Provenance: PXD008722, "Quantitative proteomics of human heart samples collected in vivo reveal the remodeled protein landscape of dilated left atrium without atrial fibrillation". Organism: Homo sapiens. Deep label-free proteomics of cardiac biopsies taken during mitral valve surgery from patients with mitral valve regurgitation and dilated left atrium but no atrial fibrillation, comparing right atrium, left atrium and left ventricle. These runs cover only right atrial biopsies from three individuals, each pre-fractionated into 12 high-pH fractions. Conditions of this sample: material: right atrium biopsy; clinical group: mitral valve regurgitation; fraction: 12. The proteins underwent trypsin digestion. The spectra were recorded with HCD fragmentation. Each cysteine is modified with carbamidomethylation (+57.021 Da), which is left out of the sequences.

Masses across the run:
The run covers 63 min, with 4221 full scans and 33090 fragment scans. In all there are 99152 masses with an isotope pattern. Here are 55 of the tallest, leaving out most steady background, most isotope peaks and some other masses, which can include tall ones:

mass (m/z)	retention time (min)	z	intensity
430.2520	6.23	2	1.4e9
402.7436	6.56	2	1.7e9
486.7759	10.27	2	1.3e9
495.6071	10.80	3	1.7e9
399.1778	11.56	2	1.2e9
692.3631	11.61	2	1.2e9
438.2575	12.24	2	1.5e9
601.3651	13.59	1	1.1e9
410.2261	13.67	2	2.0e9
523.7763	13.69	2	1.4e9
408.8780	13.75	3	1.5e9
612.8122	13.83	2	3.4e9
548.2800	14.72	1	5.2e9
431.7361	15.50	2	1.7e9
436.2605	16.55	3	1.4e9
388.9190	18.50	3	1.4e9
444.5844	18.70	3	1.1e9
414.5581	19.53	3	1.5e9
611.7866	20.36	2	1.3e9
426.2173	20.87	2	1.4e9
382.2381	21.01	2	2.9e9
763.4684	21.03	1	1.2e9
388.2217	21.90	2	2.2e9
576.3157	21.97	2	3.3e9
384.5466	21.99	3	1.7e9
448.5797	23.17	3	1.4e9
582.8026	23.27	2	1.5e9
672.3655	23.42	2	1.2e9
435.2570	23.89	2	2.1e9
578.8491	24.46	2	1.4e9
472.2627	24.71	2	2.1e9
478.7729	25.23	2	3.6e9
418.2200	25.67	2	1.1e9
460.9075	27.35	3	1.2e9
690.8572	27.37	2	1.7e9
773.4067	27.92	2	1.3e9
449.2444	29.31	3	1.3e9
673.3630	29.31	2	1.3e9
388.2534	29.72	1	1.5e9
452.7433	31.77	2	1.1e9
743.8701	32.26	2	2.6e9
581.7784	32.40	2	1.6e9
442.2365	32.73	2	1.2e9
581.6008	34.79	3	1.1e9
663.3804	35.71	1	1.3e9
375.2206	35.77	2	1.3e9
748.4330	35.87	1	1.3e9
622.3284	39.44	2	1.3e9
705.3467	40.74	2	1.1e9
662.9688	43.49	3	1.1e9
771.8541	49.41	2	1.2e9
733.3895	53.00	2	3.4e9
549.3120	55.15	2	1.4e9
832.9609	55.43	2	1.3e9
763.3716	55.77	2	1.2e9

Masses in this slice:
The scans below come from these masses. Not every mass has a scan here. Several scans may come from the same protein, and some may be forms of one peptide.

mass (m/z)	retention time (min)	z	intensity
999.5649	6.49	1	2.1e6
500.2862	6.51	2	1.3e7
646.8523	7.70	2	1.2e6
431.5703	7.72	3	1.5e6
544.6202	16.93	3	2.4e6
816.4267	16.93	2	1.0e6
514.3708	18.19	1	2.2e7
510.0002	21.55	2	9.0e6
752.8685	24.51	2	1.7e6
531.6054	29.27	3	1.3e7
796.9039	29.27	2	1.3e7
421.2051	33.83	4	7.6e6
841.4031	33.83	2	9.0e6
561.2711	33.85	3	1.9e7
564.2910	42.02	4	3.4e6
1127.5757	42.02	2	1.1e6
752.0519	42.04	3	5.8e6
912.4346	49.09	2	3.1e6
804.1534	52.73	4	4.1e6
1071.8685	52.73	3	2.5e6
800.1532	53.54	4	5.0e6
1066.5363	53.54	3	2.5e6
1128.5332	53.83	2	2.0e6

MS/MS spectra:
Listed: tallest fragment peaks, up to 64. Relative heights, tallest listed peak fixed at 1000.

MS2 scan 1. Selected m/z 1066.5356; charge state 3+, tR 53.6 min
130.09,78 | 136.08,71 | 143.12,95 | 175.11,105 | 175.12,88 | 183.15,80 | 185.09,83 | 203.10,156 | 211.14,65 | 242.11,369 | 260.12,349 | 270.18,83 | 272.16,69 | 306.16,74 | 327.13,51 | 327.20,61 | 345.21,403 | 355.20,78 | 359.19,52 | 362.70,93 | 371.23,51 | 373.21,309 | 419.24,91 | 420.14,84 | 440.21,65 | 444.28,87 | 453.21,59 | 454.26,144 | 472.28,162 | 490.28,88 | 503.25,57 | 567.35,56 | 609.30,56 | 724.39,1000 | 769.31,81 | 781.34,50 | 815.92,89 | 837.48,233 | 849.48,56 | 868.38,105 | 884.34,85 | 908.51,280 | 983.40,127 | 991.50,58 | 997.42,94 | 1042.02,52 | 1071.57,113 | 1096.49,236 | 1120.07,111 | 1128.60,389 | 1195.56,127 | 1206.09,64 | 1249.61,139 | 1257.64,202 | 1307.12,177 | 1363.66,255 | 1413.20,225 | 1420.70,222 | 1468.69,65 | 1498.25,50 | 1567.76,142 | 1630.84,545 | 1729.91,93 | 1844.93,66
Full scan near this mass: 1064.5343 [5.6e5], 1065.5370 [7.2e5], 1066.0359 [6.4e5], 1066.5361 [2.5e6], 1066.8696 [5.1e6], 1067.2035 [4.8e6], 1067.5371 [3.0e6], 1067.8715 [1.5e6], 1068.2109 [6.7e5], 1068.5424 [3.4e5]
Assignment: TTGIVLDSGDGVTHN[+0.9840]VPIYEGYALPHAIMR [almost certain]
Assignments:
mz,ion
724.39,y6
1630.84,y14
345.21,a4
1128.60,y10
242.11,b3-18
260.12,b3
373.21,b4
908.51,y8
1363.66,y25^2
837.48,y7
1413.20,y26^2
1420.70,y12
1257.64,y11
1307.12,y24^2
472.28,b5
203.10,b2
454.26,b5-18
1567.76,b16
1249.61,y23^2
1071.57,y9
1120.07,y20^2
175.11,a2
362.70,y6^2
1729.91,y15
419.24,y3
815.92,y14^2
490.28,y4
175.12,y1
444.28,a5
270.18,GIV internal
185.09,b2-18
183.15,PI-28 internal
355.20,b4-18
306.16,y2
136.08,immonium Y
272.16,TGI internal
1844.93,y16
1468.69,b15
211.14,PI internal
1206.09,y22^2
453.21,VTHN[+0.9840] internal
991.50,y17^2
503.25,PIYE internal
567.35,b6-18
1042.02,y18^2
371.23,TGIV internal
1498.25,y28^2

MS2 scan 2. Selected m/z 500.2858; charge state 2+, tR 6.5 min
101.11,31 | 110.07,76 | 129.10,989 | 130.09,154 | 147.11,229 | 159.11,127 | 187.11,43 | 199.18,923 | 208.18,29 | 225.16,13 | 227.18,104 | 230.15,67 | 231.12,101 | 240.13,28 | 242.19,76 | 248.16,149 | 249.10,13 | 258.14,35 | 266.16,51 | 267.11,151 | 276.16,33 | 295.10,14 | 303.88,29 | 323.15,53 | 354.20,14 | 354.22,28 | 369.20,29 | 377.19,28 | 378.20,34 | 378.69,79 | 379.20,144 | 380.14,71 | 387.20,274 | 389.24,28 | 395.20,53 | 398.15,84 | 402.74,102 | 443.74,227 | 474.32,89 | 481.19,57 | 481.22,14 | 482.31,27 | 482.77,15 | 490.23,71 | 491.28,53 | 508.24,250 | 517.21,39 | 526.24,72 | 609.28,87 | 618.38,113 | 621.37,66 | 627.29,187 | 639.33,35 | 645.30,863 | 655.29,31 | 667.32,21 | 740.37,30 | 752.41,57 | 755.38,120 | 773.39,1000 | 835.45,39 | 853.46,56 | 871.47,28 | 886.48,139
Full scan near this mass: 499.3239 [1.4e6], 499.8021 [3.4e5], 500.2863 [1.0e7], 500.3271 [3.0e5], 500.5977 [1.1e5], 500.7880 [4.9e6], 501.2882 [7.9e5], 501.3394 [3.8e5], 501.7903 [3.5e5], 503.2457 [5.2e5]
Assignment: LIKHEMTK [almost certain]
Assignments:
mz,ion
773.39,y6
129.10,y1-18
199.18,a2
645.30,y5
387.20,y6^2
508.24,y4
147.11,y1
443.74,y7^2
627.29,y5-18
130.09,y1-17
267.11,HE internal
248.16,y2
379.20,y3
886.48,y7
755.38,y6-18
227.18,b2
474.32,b4-18
398.15,HEM internal
378.69,y6-17^2
242.19,IK internal
110.07,immonium H
526.24,KHEM internal
490.23,y4-18
380.14,HEM-18 internal
230.15,y2-18
621.37,b5
752.41,b6
853.46,b7
323.15,y5^2
395.20,KHE internal
491.28,parent-18^2
266.16,KH internal
835.45,b7-18
378.20,y6-18^2
101.11,immonium K
377.19,KHE-18 internal
249.10,HE-18 internal

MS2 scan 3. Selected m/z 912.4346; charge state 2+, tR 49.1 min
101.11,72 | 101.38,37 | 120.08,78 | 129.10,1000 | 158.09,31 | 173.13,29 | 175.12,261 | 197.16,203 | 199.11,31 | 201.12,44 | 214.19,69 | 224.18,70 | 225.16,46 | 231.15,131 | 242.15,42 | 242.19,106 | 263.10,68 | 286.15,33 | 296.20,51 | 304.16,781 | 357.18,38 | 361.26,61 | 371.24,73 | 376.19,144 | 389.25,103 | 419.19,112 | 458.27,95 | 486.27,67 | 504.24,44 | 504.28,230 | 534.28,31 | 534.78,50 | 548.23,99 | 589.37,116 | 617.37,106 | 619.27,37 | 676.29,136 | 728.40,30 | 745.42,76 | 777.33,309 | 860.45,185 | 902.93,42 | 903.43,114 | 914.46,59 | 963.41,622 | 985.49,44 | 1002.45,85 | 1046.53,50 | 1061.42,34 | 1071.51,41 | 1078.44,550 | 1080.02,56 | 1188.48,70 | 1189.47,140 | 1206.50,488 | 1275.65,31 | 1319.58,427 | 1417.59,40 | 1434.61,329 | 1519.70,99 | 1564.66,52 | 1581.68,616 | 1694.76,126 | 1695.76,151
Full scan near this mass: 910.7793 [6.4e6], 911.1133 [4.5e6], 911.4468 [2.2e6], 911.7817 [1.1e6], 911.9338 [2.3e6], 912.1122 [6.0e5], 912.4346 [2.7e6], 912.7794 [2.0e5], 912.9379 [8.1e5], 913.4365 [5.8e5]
Assignment: KIFDLQDWTQEDER as its M+1 isotope [almost certain]
Assignments:
mz,ion
304.16,y2
963.41,y7
1581.68,y12
1078.44,y8
1206.50,y9
1319.58,y10
1434.61,y11
777.33,y6
175.12,y1
504.28,b4
860.45,b7
1695.76,y13+i
376.19,IFD internal
1189.47,y9-17
676.29,y5
1694.76,y13
589.37,a5
903.43,parent-17^2
419.19,y3
242.19,b2
617.37,b5
389.25,b3
1519.70,b12
548.23,y4
120.08,immonium F
745.42,b6
371.24,b3-18
101.11,a1
224.18,b2-18
1188.48,y9-18
214.19,a2
263.10,FD internal
486.27,b4-18
361.26,a3
1564.66,y12-17
1046.53,b8
225.16,b2-17
504.24,FDLQ internal
242.15,LQ internal
902.93,parent-18^2
1417.59,y11-17
357.18,DLQ internal
1061.42,y8-17
286.15,y2-18
158.09,y1-17
728.40,b6-17

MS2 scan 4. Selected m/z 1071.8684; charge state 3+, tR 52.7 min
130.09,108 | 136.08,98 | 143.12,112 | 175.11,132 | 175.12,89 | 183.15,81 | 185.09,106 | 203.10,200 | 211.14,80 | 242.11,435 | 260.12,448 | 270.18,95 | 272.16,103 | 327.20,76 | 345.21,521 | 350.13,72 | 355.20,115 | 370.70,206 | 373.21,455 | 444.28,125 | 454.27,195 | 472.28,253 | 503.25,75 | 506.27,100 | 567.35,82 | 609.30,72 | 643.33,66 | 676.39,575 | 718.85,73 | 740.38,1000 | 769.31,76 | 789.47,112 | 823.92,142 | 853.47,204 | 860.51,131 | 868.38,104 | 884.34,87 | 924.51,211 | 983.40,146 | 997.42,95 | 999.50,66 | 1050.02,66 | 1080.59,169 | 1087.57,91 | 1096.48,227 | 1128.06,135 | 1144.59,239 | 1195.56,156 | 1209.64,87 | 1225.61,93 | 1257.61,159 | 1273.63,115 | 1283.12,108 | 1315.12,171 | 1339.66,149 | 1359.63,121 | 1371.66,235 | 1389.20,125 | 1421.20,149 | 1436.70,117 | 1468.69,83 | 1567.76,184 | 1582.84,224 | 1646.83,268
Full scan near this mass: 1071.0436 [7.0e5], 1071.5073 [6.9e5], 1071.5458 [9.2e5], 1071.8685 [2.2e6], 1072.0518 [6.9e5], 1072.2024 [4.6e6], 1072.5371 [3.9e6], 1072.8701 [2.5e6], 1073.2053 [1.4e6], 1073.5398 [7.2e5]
Compared with scan 1, this peptide measures about 16.00 Da heavier. Shared peaks include scan 1's b2, b3, b4, b5, b15, b16 and y1. Moved by the same mass, divided by the ion's charge: scan 1's y4 to 506.27, y6 to 740.38, y6^2 to 370.70, y7 to 853.47, y8 to 924.51.
Assignment: TTGIVLDSGDGVTHN[+0.9840]VPIYEGYALPHAIM[+15.9949]R [highly likely]
Assignments:
mz,ion
740.38,y6
676.39,y6-64
345.21,a4
373.21,b4
260.12,b3
242.11,b3-18
1646.83,y14
472.28,b5
1144.59,y10
1371.66,y25^2
1582.84,y14-64
924.51,y8
370.70,y6^2
853.47,y7
203.10,b2
454.27,b5-18
1567.76,b16
1315.12,y24^2
1080.59,y10-64
1257.61,y23^2
1339.66,y25-64^2
1421.20,y26^2
823.92,y14^2
1128.06,y20^2
175.11,a2
860.51,y8-64
1389.20,y26-64^2
444.28,a5
1436.70,y12
355.20,b4-18
1273.63,y11
789.47,y7-64
1283.12,y24-64^2
185.09,b2-18
272.16,TGI internal
506.27,y4
136.08,immonium Y
270.18,GIV internal
1225.61,y23-64^2
1087.57,y9
175.12,y1
1209.64,y11-64
1468.69,b15
567.35,b6-18
183.15,PI-28 internal
211.14,PI internal
503.25,PIYE internal
718.85,y12^2
350.13,YEG internal
643.33,y5
999.50,y17^2
1050.02,y18^2

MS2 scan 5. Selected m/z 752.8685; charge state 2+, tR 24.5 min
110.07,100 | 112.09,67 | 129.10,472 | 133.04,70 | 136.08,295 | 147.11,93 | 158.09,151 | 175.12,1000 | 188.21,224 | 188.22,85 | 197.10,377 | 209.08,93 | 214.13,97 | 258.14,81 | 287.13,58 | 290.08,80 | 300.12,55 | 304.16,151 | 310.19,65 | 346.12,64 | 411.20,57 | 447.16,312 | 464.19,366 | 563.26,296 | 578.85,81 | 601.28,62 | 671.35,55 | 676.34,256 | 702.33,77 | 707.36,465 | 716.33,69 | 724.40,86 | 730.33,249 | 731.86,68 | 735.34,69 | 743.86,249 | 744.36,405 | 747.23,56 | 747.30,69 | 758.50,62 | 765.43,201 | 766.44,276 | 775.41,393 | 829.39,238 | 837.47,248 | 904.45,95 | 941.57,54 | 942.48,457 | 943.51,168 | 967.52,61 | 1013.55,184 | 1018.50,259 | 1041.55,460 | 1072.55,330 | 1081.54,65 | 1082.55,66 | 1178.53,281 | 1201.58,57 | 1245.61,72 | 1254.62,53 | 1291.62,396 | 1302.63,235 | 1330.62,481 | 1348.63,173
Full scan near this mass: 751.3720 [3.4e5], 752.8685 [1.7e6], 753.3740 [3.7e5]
Assignment: GRICNQ[+0.9840]VLVCER [almost certain]
Assignments:
mz,ion
175.12,y1
1330.62,b11
1041.55,b9
942.48,b8
744.36,parent-17^2
1291.62,y10
775.41,y6
197.10,b2-17
464.19,y3
447.16,y3-17
563.26,y4
1178.53,y9
1018.50,y8
676.34,y5
743.86,parent-18^2
730.33,b6
829.39,b7
1302.63,a11
1013.55,a9
158.09,y1-17
304.16,y2
214.13,b2
904.45,y7
290.08,CE internal
702.33,a6
133.04,immonium C(cam)
112.09,immonium R-17
310.19,b3-17
601.28,b5
287.13,y2-17
1201.58,b10

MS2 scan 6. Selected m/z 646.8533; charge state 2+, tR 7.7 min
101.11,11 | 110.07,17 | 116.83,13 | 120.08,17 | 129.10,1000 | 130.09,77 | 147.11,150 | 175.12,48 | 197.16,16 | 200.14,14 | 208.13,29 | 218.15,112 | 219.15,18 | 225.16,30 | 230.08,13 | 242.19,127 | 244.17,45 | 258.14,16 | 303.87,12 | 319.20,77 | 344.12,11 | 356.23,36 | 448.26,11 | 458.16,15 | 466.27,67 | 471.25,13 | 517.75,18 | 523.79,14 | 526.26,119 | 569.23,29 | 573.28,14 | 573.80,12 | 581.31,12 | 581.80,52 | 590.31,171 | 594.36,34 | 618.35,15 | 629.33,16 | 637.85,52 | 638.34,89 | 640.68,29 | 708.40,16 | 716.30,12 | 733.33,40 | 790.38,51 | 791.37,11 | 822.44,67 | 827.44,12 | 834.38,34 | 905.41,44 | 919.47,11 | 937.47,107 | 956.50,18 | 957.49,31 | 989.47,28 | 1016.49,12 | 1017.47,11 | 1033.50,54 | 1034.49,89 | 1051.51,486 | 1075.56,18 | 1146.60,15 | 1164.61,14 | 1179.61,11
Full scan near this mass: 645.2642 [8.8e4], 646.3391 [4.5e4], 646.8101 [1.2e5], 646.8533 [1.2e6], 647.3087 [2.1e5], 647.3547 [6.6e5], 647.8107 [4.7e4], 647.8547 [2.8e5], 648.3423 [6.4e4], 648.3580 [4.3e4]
Assignment: LKNDNNKFTAK [almost certain]
Assignments:
mz,ion
129.10,y1-18
1051.51,y9
590.31,y10^2
147.11,y1
242.19,b2
526.26,y9^2
218.15,y2
937.47,y8
638.34,parent-17^2
1034.49,y9-17
130.09,y1-17
319.20,y3
822.44,y7
466.27,y4
1033.50,y9-18
581.80,y10-17^2
637.85,parent-18^2
356.23,b3
594.36,y5
225.16,b2-17
956.50,b8-18
1075.56,b9
517.75,y9-17^2
120.08,immonium F
708.40,y6
458.16,NDNN internal
1146.60,b10
200.14,y2-18
471.25,b4
230.08,ND internal
827.44,b7
581.31,y10-18^2
573.80,b10^2
919.47,y8-18
448.26,y4-18
1179.61,y10
101.11,immonium K
344.12,NDN internal

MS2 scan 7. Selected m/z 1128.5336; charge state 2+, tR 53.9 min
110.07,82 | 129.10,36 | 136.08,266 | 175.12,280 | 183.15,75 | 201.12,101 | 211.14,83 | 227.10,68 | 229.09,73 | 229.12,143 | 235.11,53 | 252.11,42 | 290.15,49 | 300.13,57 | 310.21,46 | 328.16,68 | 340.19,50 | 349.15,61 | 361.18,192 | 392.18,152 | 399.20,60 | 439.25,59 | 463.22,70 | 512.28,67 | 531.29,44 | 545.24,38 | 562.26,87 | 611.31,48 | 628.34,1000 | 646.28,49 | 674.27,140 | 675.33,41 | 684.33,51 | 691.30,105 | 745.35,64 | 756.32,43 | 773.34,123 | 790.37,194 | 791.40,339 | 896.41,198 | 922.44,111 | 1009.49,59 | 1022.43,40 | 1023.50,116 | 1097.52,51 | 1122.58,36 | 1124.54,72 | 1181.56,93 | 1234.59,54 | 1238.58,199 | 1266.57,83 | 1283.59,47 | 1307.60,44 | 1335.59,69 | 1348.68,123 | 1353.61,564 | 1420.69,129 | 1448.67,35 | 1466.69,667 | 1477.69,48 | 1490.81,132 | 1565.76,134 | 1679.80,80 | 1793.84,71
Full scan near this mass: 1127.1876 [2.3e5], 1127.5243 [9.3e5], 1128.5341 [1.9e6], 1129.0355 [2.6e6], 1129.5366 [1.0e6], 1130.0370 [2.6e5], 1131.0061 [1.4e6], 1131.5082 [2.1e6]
Assignment: DLYANNVLS[+27.9949]GGTTMYPGIADR [highly likely]
Assignments:
mz,ion
628.34,y6
1466.69,y14
1353.61,y13
791.40,y7
175.12,y1
136.08,immonium Y
1238.58,y12
790.37,b7
361.18,y3
392.18,b3
229.12,b2
674.27,b6-17
1565.76,y15
773.34,b7-17
1023.50,y9
922.44,y8
691.30,b6
201.12,a2
1181.56,y11
1679.80,y16
229.09,NN internal
1124.54,y10
1793.84,y17
463.22,b4
1335.59,y13-18
328.16,NNV internal
349.15,YAN internal
399.20,ANNV internal
300.13,ANN internal
235.11,YA internal
290.15,y2
611.31,y6-17
531.29,y5
1448.67,y14-18

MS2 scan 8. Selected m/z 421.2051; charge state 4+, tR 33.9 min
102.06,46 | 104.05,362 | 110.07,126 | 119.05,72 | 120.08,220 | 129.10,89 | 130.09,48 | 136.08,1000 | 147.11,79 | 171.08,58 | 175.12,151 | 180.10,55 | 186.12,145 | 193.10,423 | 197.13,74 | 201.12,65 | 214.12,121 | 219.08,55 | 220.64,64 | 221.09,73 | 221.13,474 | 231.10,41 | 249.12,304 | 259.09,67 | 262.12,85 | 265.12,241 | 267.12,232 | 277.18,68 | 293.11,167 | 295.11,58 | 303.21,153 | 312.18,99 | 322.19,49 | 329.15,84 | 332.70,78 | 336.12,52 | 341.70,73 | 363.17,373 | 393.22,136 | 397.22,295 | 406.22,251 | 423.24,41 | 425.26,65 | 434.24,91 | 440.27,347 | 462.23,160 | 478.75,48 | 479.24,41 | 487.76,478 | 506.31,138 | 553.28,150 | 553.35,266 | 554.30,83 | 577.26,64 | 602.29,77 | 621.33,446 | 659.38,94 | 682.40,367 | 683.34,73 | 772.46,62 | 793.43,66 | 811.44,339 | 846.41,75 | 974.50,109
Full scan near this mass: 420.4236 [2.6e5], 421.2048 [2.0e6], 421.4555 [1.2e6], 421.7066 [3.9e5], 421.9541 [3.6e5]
Assignment: TFNVDMYEEIHRK [almost certain]
Assignments:
mz,ion
136.08,immonium Y
487.76,y7^2
221.13,a2
363.17,b3
682.40,y5
104.05,immonium M
440.27,y3
811.44,y6
249.12,b2
397.22,y6-18^2
553.35,y4
406.22,y6^2
265.12,YE-28 internal
267.12,MY-28 internal
120.08,immonium F
293.11,YE internal
462.23,b4
303.21,y2
553.28,y8^2
186.12,NV-28 internal
110.07,immonium H
214.12,NV internal
974.50,y7
434.24,a4
129.10,y1-18
262.12,FN internal
329.15,NVD internal
147.11,y1
332.70,y5-18^2
341.70,y5^2
277.18,y4^2
259.09,EE internal
793.43,y6-18
577.26,b5
220.64,y3^2
295.11,MY internal
130.09,y1-17
478.75,y7-18^2
102.06,immonium E
231.10,EE-28 internal
479.24,y7-17^2
423.24,y3-17

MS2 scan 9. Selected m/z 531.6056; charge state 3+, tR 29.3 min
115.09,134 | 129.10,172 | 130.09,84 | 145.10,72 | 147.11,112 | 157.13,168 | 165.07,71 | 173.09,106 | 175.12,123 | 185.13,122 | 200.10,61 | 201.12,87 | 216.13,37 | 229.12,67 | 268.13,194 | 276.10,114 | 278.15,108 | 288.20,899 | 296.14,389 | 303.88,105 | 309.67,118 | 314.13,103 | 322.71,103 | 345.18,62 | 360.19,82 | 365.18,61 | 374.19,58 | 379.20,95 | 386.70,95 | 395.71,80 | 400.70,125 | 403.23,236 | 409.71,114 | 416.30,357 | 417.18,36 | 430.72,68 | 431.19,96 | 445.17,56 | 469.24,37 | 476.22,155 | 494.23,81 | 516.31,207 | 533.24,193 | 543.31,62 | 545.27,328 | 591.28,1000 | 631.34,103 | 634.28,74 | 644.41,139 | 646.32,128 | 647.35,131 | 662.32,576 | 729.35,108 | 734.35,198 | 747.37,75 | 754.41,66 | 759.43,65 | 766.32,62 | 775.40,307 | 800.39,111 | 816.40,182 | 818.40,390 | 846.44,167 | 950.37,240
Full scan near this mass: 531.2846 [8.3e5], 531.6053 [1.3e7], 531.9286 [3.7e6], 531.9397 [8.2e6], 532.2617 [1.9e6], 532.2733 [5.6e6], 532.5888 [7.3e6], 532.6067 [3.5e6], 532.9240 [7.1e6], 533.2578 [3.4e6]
Assignment: M[+15.9949]QKEITALAPS[+27.9949]TMK [highly likely]
Assignments:
mz,ion
591.28,y5
662.32,y6
818.40,b7
296.14,y5^2
775.40,y7
533.24,b4
129.10,y1-18
157.13,AL-28 internal
846.44,y8
476.22,y4-18
646.32,b5
400.70,b7-18^2
185.13,AL internal
409.71,b7^2
276.10,b2
147.11,y1
800.39,b7-18
278.15,y2
729.35,b6-18
173.09,TA internal
314.13,PS[+27.9949]T internal
379.20,y3
130.09,y1-17
494.23,y4
747.37,b6
145.10,TA-28 internal
754.41,b7-64
365.18,b6-18^2
374.19,b6^2
445.17,PS[+27.9949]TM internal
469.24,b4-64

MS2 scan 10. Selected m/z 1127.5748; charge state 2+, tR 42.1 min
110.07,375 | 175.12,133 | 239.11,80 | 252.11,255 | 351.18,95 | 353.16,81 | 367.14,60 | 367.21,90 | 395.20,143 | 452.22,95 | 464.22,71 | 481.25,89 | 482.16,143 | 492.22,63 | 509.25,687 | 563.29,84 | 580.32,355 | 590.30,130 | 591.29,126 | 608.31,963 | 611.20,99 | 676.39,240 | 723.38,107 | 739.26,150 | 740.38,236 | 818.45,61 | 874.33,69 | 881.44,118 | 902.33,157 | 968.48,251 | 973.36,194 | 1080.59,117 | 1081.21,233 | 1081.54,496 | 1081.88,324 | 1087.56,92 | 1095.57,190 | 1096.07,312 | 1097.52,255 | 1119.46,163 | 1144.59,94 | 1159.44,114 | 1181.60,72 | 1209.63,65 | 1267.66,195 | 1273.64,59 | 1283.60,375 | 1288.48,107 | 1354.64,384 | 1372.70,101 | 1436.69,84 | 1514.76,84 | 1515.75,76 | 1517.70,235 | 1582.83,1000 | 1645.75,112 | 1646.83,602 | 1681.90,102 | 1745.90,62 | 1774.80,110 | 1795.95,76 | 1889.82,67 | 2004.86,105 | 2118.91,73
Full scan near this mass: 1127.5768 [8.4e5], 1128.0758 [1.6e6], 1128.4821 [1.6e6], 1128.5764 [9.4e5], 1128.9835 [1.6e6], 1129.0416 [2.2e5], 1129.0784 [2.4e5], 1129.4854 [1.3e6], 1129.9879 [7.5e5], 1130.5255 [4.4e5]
Against scan 4, this peptide measures about 959.45 Da lighter. Recurring here: that scan's y1, y6, y9, y10, y11, y12 and y14. Shifted by that mass: scan 4's b15 to 509.25 (b5 here), b16 to 608.31 (b6 here).
Assignment: GVTHNVPIYEGYALPHAIM[+15.9949]R [highly likely]
Assignments:
mz,ion
1582.83,y14-64
608.31,b6
509.25,b5
1646.83,y14
110.07,immonium H
580.32,a6
1096.07,parent-64^2+i
676.39,y6-64
740.38,y6
1095.57,parent-64^2
395.20,b4
175.12,y1
590.30,b6-18
591.29,b6-17
1080.59,y10-64
1681.90,y15-64
1372.70,y12-64
452.22,VTHN internal
351.18,HNV internal
1144.59,y10
1087.56,y9
367.21,a4
481.25,a5
1436.69,y12
1514.76,b14
353.16,THN internal
1795.95,y16-64
1209.63,y11-64
492.22,b5-17
1745.90,y15
818.45,b8
1273.64,y11

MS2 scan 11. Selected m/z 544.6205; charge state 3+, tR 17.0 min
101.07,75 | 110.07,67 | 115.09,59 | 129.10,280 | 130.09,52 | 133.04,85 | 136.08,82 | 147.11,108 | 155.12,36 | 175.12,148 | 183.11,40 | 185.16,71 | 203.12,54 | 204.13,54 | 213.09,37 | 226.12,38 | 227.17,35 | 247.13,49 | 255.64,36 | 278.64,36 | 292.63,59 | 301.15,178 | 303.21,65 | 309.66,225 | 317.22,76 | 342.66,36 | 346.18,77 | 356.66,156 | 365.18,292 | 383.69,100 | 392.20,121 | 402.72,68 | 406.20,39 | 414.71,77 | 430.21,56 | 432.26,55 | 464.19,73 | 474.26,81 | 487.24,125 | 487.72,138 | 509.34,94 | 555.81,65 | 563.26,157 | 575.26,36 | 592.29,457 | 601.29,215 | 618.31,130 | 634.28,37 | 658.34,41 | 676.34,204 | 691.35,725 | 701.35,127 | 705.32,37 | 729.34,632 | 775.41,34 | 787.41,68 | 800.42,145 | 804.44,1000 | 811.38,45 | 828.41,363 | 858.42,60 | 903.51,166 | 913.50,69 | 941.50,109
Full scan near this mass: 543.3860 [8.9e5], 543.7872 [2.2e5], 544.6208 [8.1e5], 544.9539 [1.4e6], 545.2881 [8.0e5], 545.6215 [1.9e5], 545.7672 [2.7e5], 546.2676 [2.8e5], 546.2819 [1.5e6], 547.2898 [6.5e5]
Assignment: GRICNQVLVCERK [almost certain]
Assignments:
mz,ion
804.44,y6
691.35,y5
729.34,b6
592.29,y4
828.41,b7
365.18,b6^2
129.10,y1-18
601.29,b5
301.15,b5^2
903.51,y7
356.66,b6-17^2
800.42,a7
701.35,y11-17^2
487.24,b4
941.50,b8
147.11,y1
133.04,immonium C(cam)
414.71,b7^2
346.18,y5^2
101.07,immonium Q
913.50,a8
402.72,y6^2
787.41,y6-17
303.21,y2
292.63,b5-17^2
432.26,y3
130.09,y1-17
811.38,b7-17
406.20,b7-17^2
575.26,y4-17

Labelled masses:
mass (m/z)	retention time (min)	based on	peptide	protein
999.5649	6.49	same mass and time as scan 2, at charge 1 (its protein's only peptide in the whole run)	LIKHEMTK	MPC1 (rests on one peptide)
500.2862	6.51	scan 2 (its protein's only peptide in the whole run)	LIKHEMTK	MPC1 (rests on one peptide)
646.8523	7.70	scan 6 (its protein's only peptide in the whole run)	LKNDNNKFTAK	ZFAND1 (rests on one peptide)
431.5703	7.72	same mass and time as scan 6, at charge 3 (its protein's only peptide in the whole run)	LKNDNNKFTAK	ZFAND1 (rests on one peptide)
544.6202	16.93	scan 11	GRICNQVLVCERK	SUCLA2
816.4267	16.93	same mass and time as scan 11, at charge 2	GRICNQVLVCERK	SUCLA2
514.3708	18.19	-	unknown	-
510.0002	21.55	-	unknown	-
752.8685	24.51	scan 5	GRICNQ[+0.9840]VLVCER	SUCLA2
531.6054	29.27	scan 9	M[+15.9949]QKEITALAPS[+27.9949]TMK	ACTC1 (or a close relative)
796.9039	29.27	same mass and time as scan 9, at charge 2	M[+15.9949]QKEITALAPS[+27.9949]TMK	ACTC1 (or a close relative)
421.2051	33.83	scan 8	TFNVDMYEEIHRK	GPS1
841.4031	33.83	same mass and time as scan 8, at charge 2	TFNVDMYEEIHRK	GPS1
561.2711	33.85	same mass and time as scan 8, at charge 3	TFNVDMYEEIHRK	GPS1
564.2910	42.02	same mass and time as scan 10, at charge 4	GVTHNVPIYEGYALPHAIM[+15.9949]R	ACTC1 (or a close relative)
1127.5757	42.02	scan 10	GVTHNVPIYEGYALPHAIM[+15.9949]R	ACTC1 (or a close relative)
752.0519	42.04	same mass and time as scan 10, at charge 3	GVTHNVPIYEGYALPHAIM[+15.9949]R	ACTC1 (or a close relative)
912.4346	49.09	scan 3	KIFDLQDWTQEDER as its M+1 isotope	SUCLA2
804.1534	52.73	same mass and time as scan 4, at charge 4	TTGIVLDSGDGVTHN[+0.9840]VPIYEGYALPHAIM[+15.9949]R	ACTC1 (or a close relative)
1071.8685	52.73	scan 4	TTGIVLDSGDGVTHN[+0.9840]VPIYEGYALPHAIM[+15.9949]R	ACTC1 (or a close relative)
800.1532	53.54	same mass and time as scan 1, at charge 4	TTGIVLDSGDGVTHN[+0.9840]VPIYEGYALPHAIMR	ACTC1 (or a close relative)
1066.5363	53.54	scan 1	TTGIVLDSGDGVTHN[+0.9840]VPIYEGYALPHAIMR	ACTC1 (or a close relative)
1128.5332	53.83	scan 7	DLYANNVLS[+27.9949]GGTTMYPGIADR	ACTC1 (or a close relative)

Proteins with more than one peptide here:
- Scans 1, 4, 7, 9 and 10: 4 peptides of Actin, alpha cardiac muscle 1 (ACTC1, P68032). These scans cover residues 150-179 and 294-328 of its 377 residues. Each could also come from a close relative.
- Scans 3, 5 and 11: 3 peptides of Succinate--CoA ligase [ADP-forming] subunit beta, mitochondrial (SUCLA2, Q9P2R7). These scans cover residues 149-161 and 287-300 of its 463 residues.